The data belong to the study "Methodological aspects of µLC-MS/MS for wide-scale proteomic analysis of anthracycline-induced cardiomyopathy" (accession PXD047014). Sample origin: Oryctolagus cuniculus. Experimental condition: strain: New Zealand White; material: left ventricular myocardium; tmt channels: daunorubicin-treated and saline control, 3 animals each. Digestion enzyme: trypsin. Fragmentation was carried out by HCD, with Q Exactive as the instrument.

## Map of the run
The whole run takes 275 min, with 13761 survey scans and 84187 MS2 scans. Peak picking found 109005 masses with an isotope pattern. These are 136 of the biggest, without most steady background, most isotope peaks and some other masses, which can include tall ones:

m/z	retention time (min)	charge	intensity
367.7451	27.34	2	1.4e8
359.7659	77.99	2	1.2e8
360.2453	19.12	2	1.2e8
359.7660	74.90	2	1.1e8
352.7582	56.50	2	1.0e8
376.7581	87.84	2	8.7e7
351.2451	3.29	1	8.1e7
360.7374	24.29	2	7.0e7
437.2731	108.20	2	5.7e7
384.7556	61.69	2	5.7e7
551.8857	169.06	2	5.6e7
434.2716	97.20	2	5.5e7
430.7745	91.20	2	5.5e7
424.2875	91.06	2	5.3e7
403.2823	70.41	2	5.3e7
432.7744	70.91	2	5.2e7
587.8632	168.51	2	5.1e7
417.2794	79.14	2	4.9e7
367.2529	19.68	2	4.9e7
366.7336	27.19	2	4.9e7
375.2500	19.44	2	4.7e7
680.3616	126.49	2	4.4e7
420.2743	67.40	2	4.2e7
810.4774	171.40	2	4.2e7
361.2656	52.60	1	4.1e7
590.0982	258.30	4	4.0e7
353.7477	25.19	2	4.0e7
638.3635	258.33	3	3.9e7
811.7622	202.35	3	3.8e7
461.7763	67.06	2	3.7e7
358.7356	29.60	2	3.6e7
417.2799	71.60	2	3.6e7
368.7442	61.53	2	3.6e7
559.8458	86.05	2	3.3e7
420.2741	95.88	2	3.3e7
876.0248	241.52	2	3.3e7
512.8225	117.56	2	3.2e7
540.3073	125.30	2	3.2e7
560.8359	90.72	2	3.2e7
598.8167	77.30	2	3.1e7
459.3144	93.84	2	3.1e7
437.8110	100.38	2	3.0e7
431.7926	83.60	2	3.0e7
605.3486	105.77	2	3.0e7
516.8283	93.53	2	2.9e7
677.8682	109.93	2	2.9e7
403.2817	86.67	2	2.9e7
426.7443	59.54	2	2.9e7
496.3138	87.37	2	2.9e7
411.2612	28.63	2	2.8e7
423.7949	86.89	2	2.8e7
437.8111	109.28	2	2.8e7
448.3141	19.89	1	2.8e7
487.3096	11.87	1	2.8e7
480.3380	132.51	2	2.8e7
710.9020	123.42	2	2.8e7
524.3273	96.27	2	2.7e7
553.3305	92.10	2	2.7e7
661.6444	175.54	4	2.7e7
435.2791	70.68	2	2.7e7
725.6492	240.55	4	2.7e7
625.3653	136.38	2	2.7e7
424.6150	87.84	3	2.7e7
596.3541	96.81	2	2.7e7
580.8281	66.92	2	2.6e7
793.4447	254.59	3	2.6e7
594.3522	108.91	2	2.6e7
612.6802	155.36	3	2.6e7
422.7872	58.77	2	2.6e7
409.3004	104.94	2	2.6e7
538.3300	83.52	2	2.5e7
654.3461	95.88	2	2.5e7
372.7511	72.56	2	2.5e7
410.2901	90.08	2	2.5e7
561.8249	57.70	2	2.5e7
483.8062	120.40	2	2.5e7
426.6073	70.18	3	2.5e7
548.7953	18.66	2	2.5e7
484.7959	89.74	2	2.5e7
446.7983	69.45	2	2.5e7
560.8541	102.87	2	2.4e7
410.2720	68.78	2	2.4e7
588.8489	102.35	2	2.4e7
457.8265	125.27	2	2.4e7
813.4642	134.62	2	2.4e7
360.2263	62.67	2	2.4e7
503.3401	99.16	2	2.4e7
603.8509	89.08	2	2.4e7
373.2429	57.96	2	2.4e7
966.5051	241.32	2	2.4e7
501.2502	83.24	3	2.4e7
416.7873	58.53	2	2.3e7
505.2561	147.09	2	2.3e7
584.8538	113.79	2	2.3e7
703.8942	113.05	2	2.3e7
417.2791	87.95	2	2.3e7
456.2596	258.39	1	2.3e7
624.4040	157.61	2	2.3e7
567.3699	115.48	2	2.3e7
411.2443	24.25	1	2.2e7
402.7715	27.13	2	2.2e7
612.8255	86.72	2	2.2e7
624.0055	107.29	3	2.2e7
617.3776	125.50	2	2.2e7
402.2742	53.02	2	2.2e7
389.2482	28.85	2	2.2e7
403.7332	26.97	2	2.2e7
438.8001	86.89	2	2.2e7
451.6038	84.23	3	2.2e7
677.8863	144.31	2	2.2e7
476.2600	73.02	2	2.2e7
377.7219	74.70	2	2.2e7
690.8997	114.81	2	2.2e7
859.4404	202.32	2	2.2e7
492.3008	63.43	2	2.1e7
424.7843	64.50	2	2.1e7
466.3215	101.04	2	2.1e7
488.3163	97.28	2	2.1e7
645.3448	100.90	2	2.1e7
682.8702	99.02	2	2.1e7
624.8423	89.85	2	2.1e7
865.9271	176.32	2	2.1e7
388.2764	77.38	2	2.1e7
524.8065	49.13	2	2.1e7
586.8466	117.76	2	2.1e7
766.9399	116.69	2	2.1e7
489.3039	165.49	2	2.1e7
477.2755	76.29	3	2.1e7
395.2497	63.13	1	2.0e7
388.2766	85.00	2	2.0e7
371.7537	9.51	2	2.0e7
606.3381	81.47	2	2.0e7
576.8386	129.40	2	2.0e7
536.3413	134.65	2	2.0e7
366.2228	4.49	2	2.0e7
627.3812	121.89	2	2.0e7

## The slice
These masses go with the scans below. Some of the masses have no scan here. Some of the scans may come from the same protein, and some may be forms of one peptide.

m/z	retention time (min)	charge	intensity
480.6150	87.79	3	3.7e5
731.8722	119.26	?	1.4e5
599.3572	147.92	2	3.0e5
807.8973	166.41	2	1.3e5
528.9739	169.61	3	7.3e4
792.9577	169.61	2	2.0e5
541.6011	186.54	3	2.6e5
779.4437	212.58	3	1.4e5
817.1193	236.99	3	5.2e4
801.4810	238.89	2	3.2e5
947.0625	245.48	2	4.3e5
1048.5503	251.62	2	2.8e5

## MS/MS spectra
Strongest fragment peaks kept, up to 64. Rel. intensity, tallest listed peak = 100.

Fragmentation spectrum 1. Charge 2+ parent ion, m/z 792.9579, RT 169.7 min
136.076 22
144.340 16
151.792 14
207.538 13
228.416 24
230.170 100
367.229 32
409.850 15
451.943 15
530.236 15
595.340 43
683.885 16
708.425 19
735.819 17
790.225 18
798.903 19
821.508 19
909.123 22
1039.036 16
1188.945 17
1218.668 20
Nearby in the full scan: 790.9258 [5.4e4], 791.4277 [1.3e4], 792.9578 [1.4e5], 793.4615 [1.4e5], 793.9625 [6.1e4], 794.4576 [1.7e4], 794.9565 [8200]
Match: (tmt)-HLDIIYAINQR
Confidence: 90%
From: Alpha-1,4 glucan phosphorylase (PYGB, G1SIB9)
Assigned peaks: 230.170 = whole tag, 595.340 = b3, 367.229 = b1, 136.076 = imm Y, 708.425 = b4, 821.508 = b5

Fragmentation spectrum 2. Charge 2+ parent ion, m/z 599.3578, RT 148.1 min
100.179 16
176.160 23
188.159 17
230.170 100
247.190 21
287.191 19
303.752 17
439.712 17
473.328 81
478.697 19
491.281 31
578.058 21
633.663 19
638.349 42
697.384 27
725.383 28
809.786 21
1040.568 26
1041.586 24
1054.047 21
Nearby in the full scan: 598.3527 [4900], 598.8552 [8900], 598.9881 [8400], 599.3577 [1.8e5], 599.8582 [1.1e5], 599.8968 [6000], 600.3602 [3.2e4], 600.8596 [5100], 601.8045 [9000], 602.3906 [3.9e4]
Match: (tmt)-GGFFSPK(tmt)
Confidence: 95%
From: Alpha-1,4 glucan phosphorylase (PYGB, G1SIB9)
Assigned peaks: 230.170 = whole tag, 473.328 = y2, 638.349 = b4, 491.281 = b3, 725.383 = b5, 697.384 = a5, 287.191 = b1

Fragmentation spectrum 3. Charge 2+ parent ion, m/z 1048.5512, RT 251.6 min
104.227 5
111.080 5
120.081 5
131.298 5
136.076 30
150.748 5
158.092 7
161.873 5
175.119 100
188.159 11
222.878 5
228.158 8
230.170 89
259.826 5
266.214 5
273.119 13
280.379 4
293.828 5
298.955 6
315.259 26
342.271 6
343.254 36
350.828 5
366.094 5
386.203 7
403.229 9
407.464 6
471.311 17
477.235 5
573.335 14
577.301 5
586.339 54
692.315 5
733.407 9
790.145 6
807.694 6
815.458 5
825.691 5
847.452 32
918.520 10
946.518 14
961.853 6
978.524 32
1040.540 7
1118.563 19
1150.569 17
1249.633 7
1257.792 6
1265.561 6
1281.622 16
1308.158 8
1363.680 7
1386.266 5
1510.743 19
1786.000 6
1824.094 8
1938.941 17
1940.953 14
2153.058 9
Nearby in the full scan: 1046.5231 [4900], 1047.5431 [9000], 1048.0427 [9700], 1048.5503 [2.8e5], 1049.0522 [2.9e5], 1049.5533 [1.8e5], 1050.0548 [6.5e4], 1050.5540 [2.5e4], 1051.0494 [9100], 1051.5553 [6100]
Match: (tmt)-LQDFNVGDYIEAVLDR
Confidence: 99%
From: Alpha-1,4 glucan phosphorylase (PYGB, G1SIB9)
Assigned peaks: 175.119 = y1, 230.170 = whole tag, 586.339 = b3, 343.254 = b1, 847.452 = b5, 978.524 = y8, 136.076 = imm Y, 315.259 = a1, 1118.563 = b8, 1510.743 = y13, 471.311 = b2, 1150.569 = y10, 1281.622 = b9, 573.335 = y5, 946.518 = b6, 273.119 = y2-NH3, 918.520 = a6, 733.407 = b4, 403.229 = y3, 1249.633 = y11, 1363.680 = y12, 158.092 = y1-NH3, 386.203 = y3-NH3, 120.081 = imm F, 477.235 = int YIEA, 815.458 = y7

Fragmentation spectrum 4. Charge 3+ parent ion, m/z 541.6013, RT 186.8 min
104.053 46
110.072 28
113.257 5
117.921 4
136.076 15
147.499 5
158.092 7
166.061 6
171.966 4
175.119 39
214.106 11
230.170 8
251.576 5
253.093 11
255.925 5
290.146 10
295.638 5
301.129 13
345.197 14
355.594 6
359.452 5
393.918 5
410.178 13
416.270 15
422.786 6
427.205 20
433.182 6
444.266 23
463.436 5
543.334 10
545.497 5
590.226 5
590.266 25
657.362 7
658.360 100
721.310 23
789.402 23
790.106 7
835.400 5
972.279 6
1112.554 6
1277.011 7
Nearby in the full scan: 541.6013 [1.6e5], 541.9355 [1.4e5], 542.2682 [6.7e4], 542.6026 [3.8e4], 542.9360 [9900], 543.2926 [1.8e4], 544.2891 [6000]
Match: (tmt)-DVVDMLMYHDR
Confidence: 99%
From: Alpha-1,4 glucan phosphorylase (PYGB, G1SIB9)
Assigned peaks: 658.360 = b4, 104.053 = imm M, 175.119 = y1, 110.072 = imm H, 590.266 = y4, 721.310 = y5, 789.402 = b5, 444.266 = b2, 427.205 = y3, 136.076 = imm Y, 416.270 = a2, 345.197 = b1, 301.129 = int YH, 410.178 = y3-NH3, 214.106 = y3²⁺, 253.093 = int HD, 290.146 = y2, 543.334 = b3, 230.170 = whole tag, 158.092 = y1-NH3, 295.638 = y4²⁺

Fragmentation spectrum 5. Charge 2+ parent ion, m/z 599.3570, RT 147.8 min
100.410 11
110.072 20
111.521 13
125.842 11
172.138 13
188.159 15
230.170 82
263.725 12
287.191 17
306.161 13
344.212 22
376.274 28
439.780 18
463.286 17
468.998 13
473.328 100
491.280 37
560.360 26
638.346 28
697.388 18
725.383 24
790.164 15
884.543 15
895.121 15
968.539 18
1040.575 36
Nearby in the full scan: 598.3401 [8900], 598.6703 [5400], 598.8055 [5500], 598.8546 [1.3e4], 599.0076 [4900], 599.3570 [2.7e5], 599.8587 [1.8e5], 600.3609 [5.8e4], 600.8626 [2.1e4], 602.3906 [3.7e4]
Same precursor as scan 2 and at about the same time. Shared peaks include scan 2's b1, b3, b4, b5 and y2.
Match: (tmt)-GGFFSPK(tmt)
Confidence: 99%
From: Alpha-1,4 glucan phosphorylase (PYGB, G1SIB9)
Assigned peaks: 473.328 = y2, 230.170 = whole tag, 491.280 = b3, 376.274 = y1, 638.346 = b4, 560.360 = y3, 725.383 = b5, 344.212 = b2, 697.388 = a5, 463.286 = a3, 287.191 = b1

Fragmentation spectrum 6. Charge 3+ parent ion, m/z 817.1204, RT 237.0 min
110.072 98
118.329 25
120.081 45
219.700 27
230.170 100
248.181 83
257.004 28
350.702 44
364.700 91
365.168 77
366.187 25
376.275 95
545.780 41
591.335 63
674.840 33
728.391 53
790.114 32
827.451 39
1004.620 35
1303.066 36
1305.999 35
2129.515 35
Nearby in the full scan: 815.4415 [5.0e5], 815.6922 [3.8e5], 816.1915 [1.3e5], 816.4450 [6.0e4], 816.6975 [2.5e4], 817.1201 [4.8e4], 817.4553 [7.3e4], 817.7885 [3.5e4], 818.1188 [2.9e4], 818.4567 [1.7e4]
Match: (tmt)-FVDHVFDEQVIDSLTVK(tmt)
Confidence: 85%
Could also be: another sequence or form [15%]
From: Dolichyl-diphosphooligosaccharide--protein glycosyltransferase subunit 1 (RPN1, G1T0L9)
Assigned peaks: 230.170 = whole tag, 110.072 = imm H, 376.275 = y1, 364.700 = b4²⁺, 591.335 = b3, 728.391 = b4, 120.081 = imm F, 827.451 = b5, 1004.620 = y7

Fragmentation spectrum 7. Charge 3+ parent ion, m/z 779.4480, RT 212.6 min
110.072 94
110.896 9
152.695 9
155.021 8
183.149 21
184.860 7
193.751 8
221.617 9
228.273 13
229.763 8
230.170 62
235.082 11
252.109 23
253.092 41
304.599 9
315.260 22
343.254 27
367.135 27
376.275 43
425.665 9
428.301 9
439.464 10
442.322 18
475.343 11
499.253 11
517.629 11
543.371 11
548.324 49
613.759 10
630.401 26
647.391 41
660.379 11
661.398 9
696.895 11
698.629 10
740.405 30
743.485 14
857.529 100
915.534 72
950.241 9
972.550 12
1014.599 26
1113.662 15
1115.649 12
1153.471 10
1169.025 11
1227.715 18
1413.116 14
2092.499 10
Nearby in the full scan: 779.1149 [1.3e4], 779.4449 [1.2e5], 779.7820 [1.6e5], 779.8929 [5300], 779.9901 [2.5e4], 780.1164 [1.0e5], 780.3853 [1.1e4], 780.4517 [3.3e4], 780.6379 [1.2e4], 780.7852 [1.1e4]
Match: (tmt)-LVTSIGDVVNHDPIVGDK(tmt)
Confidence: 99%
From: Alpha-1,4 glucan phosphorylase (PYGB, G1SIB9)
Assigned peaks: 857.529 = y6, 110.072 = imm H, 915.534 = b7, 230.170 = whole tag, 548.324 = y3, 376.275 = y1, 647.391 = y4, 253.092 = int HD, 740.405 = b12²⁺, 367.135 = int NHD, 343.254 = b1, 630.401 = b4, 1014.599 = b8, 252.109 = int NH, 315.260 = a1, 442.322 = b2, 1227.715 = b10, 1113.662 = b9, 743.485 = b5, 972.550 = y7, 543.371 = b3

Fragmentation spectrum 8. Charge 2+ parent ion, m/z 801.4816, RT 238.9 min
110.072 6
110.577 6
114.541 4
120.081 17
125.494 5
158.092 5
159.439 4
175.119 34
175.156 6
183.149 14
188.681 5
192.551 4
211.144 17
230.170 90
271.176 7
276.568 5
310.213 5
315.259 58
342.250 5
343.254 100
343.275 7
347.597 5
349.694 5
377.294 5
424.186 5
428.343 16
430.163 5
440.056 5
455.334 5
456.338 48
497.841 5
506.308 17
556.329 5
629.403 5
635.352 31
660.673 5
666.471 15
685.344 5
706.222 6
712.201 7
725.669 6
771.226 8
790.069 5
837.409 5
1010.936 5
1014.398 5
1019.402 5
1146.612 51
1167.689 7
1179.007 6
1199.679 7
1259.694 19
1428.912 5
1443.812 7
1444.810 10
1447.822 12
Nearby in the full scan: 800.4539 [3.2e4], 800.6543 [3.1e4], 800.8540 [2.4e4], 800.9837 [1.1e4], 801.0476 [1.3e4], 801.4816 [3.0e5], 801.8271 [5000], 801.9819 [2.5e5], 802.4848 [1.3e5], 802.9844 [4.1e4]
Match: (tmt)-LLPLVSDEAFIR
Confidence: 99%
From: Alpha-1,4 glucan phosphorylase (PYGB, G1SIB9)
Assigned peaks: 343.254 = b1, 230.170 = whole tag, 315.259 = a1, 1146.612 = y10, 456.338 = b2, 175.119 = y1, 635.352 = y5, 1259.694 = y11, 211.144 = int LP, 506.308 = y4, 120.081 = imm F, 428.343 = a2, 666.471 = b4, 183.149 = int LP-CO, 1167.689 = b9, 271.176 = y2-NH3, 837.409 = y7, 310.213 = int PLV, 158.092 = y1-NH3

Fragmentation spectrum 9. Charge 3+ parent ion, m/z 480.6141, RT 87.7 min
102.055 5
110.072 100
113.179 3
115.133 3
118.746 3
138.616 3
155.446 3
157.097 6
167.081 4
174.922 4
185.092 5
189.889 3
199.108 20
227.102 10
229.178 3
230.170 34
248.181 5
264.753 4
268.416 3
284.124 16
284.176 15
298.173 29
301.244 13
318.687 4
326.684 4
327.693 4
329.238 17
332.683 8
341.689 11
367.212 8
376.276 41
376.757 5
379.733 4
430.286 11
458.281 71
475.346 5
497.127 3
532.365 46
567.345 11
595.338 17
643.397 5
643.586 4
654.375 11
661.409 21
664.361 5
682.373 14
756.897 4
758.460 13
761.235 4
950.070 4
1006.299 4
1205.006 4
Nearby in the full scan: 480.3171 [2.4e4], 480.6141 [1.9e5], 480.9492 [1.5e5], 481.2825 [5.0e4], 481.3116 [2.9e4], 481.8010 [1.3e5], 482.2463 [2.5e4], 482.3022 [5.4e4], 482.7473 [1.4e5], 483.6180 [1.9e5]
Match: (tmt)-VEHSPEGVK(tmt)
Confidence: 99%
From: Alpha-1,4 glucan phosphorylase (PYGB, G1SIB9)
Assigned peaks: 110.072 = imm H, 458.281 = b2, 532.365 = y3, 376.276 = y1, 230.170 = whole tag, 298.173 = b3²⁺, 661.409 = y4, 199.108 = int PE-CO, 329.238 = b1, 595.338 = b3, 284.124 = int PEG, 682.373 = b4, 758.460 = y5, 301.244 = a1, 430.286 = a2, 567.345 = a3, 654.375 = a4, 341.689 = b4²⁺, 227.102 = int PE, 332.683 = b4-H2O²⁺, 157.097 = int GV, 475.346 = y2, 102.055 = imm E, 643.397 = y4-H2O, 664.361 = b4-H2O, 185.092 = int SP, 167.081 = int SP-H2O, 379.733 = y5²⁺

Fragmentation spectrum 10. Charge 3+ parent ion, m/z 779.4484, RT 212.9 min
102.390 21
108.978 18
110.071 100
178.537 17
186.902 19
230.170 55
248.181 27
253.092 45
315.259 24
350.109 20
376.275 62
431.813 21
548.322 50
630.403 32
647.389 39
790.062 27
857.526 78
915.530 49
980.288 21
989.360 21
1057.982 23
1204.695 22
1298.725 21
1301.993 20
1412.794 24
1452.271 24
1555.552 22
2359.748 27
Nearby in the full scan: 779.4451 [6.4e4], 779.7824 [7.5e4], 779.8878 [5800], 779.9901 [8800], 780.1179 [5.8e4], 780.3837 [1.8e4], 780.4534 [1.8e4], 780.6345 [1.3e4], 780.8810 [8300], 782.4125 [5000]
Same precursor as scan 7 and at about the same time. Recurring here: that scan's b4, b7, y1, y3, y4 and y6.
Match: (tmt)-LVTSIGDVVNHDPIVGDK(tmt)
Confidence: 90%
From: Alpha-1,4 glucan phosphorylase (PYGB, G1SIB9)
Assigned peaks: 110.071 = imm H, 857.526 = y6, 376.275 = y1, 230.170 = whole tag, 548.322 = y3, 915.530 = b7, 253.092 = int HD, 647.389 = y4, 630.403 = b4, 315.259 = a1

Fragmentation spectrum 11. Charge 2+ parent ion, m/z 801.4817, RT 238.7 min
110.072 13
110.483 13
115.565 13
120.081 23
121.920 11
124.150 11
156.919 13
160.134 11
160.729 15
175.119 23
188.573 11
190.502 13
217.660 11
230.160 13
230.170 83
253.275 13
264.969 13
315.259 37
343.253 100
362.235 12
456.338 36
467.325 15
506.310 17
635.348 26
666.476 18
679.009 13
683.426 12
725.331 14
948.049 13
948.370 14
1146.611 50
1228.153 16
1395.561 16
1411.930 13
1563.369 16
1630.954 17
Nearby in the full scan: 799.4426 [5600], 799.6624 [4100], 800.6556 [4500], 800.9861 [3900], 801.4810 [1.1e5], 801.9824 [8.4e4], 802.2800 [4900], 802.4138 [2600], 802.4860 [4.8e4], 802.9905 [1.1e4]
The same precursor as scan 8 and at about the same time. The peaks in common include scan 8's b1, b2, b4, y1, y4, y5 and y10.
Match: (tmt)-LLPLVSDEAFIR
Confidence: 99%
From: Alpha-1,4 glucan phosphorylase (PYGB, G1SIB9)
Assigned peaks: 343.253 = b1, 230.170 = whole tag, 1146.611 = y10, 315.259 = a1, 456.338 = b2, 635.348 = y5, 120.081 = imm F, 175.119 = y1, 666.476 = b4, 506.310 = y4

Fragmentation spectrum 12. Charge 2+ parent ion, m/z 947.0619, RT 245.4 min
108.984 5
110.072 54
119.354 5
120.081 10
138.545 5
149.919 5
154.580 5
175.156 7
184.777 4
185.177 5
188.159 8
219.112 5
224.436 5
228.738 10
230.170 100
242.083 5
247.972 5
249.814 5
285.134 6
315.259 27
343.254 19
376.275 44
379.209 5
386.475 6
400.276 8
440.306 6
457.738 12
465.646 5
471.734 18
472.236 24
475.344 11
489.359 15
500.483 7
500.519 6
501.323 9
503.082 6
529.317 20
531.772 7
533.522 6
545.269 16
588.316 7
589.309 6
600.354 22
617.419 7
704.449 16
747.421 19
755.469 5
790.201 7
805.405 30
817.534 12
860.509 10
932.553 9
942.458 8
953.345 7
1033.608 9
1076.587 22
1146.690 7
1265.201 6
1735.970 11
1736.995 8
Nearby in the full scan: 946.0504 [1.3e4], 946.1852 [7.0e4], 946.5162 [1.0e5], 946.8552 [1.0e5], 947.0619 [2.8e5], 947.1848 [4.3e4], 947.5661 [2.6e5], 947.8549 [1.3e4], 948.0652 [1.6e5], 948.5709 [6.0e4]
Match: (tmt)-IGEAFLTDLSQLK(tmt)
Confidence: 99%
From: Alpha-1,4 glucan phosphorylase (PYGB, G1SIB9)
Assigned peaks: 230.170 = whole tag, 376.275 = y1, 315.259 = a1, 1076.587 = b8, 600.354 = b4, 529.317 = b3, 343.254 = b1, 747.421 = b5, 704.449 = y4, 489.359 = y2, 817.534 = y5, 120.081 = imm F, 860.509 = b6, 932.553 = y6, 501.323 = a3, 1033.608 = y7, 400.276 = b2, 617.419 = y3, 1146.690 = y8

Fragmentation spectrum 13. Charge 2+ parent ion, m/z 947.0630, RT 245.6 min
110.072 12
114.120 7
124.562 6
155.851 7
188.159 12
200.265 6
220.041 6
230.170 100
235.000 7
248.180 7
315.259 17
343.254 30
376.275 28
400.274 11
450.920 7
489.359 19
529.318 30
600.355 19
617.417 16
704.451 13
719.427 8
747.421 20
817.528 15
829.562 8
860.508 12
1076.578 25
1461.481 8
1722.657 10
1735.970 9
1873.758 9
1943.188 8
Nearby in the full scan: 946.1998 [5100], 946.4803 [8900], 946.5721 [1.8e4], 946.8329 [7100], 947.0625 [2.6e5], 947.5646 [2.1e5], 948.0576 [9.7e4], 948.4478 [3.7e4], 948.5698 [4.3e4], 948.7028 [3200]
Same precursor as scan 12 and at about the same time. Recurring here: scan 12's b5, b6, b8, y1, y2, y3, y4 and y5.
Match: (tmt)-IGEAFLTDLSQLK(tmt)
Confidence: 99%
From: Alpha-1,4 glucan phosphorylase (PYGB, G1SIB9)
Assigned peaks: 230.170 = whole tag, 343.254 = b1, 529.318 = b3, 376.275 = y1, 1076.578 = b8, 747.421 = b5, 489.359 = y2, 600.355 = b4, 315.259 = a1, 617.417 = y3, 817.528 = y5, 704.451 = y4, 860.508 = b6, 400.274 = b2, 719.427 = a5

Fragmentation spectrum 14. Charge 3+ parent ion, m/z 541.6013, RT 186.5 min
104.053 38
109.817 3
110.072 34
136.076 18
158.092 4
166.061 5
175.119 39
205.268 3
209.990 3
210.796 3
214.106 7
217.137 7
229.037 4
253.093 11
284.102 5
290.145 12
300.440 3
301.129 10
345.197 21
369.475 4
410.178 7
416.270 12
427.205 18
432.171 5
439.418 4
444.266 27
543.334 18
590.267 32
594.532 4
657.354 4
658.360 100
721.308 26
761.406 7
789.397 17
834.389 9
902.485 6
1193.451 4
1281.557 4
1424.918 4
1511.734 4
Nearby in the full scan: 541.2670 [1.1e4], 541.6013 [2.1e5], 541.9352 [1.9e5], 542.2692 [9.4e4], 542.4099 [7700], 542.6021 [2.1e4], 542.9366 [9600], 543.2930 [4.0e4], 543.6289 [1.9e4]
Same precursor as scan 4 and at about the same time. The peaks in common include scan 4's b4, b5, y1, y2, y3, y3²⁺, y4 and y5.
Match: (tmt)-DVVDMLMYHDR
Confidence: 99%
From: Alpha-1,4 glucan phosphorylase (PYGB, G1SIB9)
Assigned peaks: 658.360 = b4, 175.119 = y1, 104.053 = imm M, 110.072 = imm H, 590.267 = y4, 444.266 = b2, 721.308 = y5, 345.197 = b1, 136.076 = imm Y, 427.205 = y3, 543.334 = b3, 789.397 = b5, 416.270 = a2, 290.145 = y2, 253.093 = int HD, 301.129 = int YH, 834.389 = y6, 761.406 = a5, 214.106 = y3²⁺, 410.178 = y3-NH3, 902.485 = b6, 432.171 = int MYH, 158.092 = y1-NH3

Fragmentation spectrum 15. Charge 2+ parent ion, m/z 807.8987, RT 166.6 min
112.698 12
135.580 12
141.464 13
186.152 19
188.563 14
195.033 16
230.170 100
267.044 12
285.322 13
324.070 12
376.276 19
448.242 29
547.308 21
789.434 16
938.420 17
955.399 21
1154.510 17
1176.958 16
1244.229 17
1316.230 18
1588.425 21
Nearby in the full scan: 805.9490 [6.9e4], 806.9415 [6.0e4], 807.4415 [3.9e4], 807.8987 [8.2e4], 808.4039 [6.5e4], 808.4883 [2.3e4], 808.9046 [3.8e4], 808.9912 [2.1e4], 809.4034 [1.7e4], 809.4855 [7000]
Match: (tmt)-MSVIEEGDC(mmts)K(tmt)
Confidence: 98%
From: Alpha-1,4 glucan phosphorylase (PYGB, G1SIB9)
Assigned peaks: 230.170 = whole tag, 448.242 = b2, 547.308 = b3, 955.399 = y6, 376.276 = y1, 789.434 = b5

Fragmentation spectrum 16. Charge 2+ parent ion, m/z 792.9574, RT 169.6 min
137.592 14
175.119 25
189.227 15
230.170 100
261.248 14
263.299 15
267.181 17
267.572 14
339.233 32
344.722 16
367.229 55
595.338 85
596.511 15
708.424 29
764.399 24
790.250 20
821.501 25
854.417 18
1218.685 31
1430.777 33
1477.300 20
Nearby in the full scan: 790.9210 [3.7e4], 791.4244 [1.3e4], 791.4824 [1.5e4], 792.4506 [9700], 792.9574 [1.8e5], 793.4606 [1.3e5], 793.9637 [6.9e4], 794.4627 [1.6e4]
The same precursor as scan 1 and at about the same time. Recurring here: that scan's b1, b3, b4 and b5.
Match: (tmt)-HLDIIYAINQR
Confidence: 99%
From: Alpha-1,4 glucan phosphorylase (PYGB, G1SIB9)
Assigned peaks: 230.170 = whole tag, 595.338 = b3, 367.229 = b1, 339.233 = a1, 1218.685 = y10, 708.424 = b4, 175.119 = y1, 821.501 = b5, 764.399 = y6

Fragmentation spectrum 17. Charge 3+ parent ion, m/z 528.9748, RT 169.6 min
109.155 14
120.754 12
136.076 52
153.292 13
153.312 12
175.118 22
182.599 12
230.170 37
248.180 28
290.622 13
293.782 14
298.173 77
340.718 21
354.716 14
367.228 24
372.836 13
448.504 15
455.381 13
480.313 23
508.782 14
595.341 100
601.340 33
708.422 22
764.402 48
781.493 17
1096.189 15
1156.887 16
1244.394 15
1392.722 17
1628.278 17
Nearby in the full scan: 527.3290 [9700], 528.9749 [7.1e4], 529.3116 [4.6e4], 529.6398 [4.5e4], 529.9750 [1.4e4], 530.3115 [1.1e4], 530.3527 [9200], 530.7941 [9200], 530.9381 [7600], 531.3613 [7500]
The same neutral mass as scan 1, in a different charge state and at about the same time. Recurring here: that scan's b1, b3 and b4.
Match: (tmt)-HLDIIYAINQR
Confidence: 99%
From: Alpha-1,4 glucan phosphorylase (PYGB, G1SIB9)
Assigned peaks: 595.341 = b3, 298.173 = b3²⁺, 136.076 = imm Y, 764.402 = y6, 230.170 = whole tag, 601.340 = y5, 367.228 = b1, 480.313 = b2, 175.118 = y1, 708.422 = b4, 354.716 = b4²⁺

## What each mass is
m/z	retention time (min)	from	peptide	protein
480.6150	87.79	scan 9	(tmt)-VEHSPEGVK(tmt)	PYGB
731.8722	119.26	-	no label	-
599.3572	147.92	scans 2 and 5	(tmt)-GGFFSPK(tmt)	PYGB
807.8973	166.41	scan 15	(tmt)-MSVIEEGDC(mmts)K(tmt)	PYGB
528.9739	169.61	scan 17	(tmt)-HLDIIYAINQR	PYGB
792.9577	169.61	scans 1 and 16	(tmt)-HLDIIYAINQR	PYGB
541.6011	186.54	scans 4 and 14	(tmt)-DVVDMLMYHDR	PYGB
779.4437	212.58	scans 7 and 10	(tmt)-LVTSIGDVVNHDPIVGDK(tmt)	PYGB
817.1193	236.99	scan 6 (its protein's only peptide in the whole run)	(tmt)-FVDHVFDEQVIDSLTVK(tmt)	RPN1 (rests on one peptide)
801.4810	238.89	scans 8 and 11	(tmt)-LLPLVSDEAFIR	PYGB
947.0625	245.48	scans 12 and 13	(tmt)-IGEAFLTDLSQLK(tmt)	PYGB
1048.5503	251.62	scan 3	(tmt)-LQDFNVGDYIEAVLDR	PYGB

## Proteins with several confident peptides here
- Scans 1, 2, 3, 4, 5, 7, 8, 9, 10, 11, 12, 13, 14, 15, 16 and 17: 9 peptides of Alpha-1,4 glucan phosphorylase (PYGB, G1SIB9). These scans cover residues 195-203, 243-258, 388-398, 417-426, 496-508, 510-521, 611-628, 736-742 and 749-759 of its 831 residues.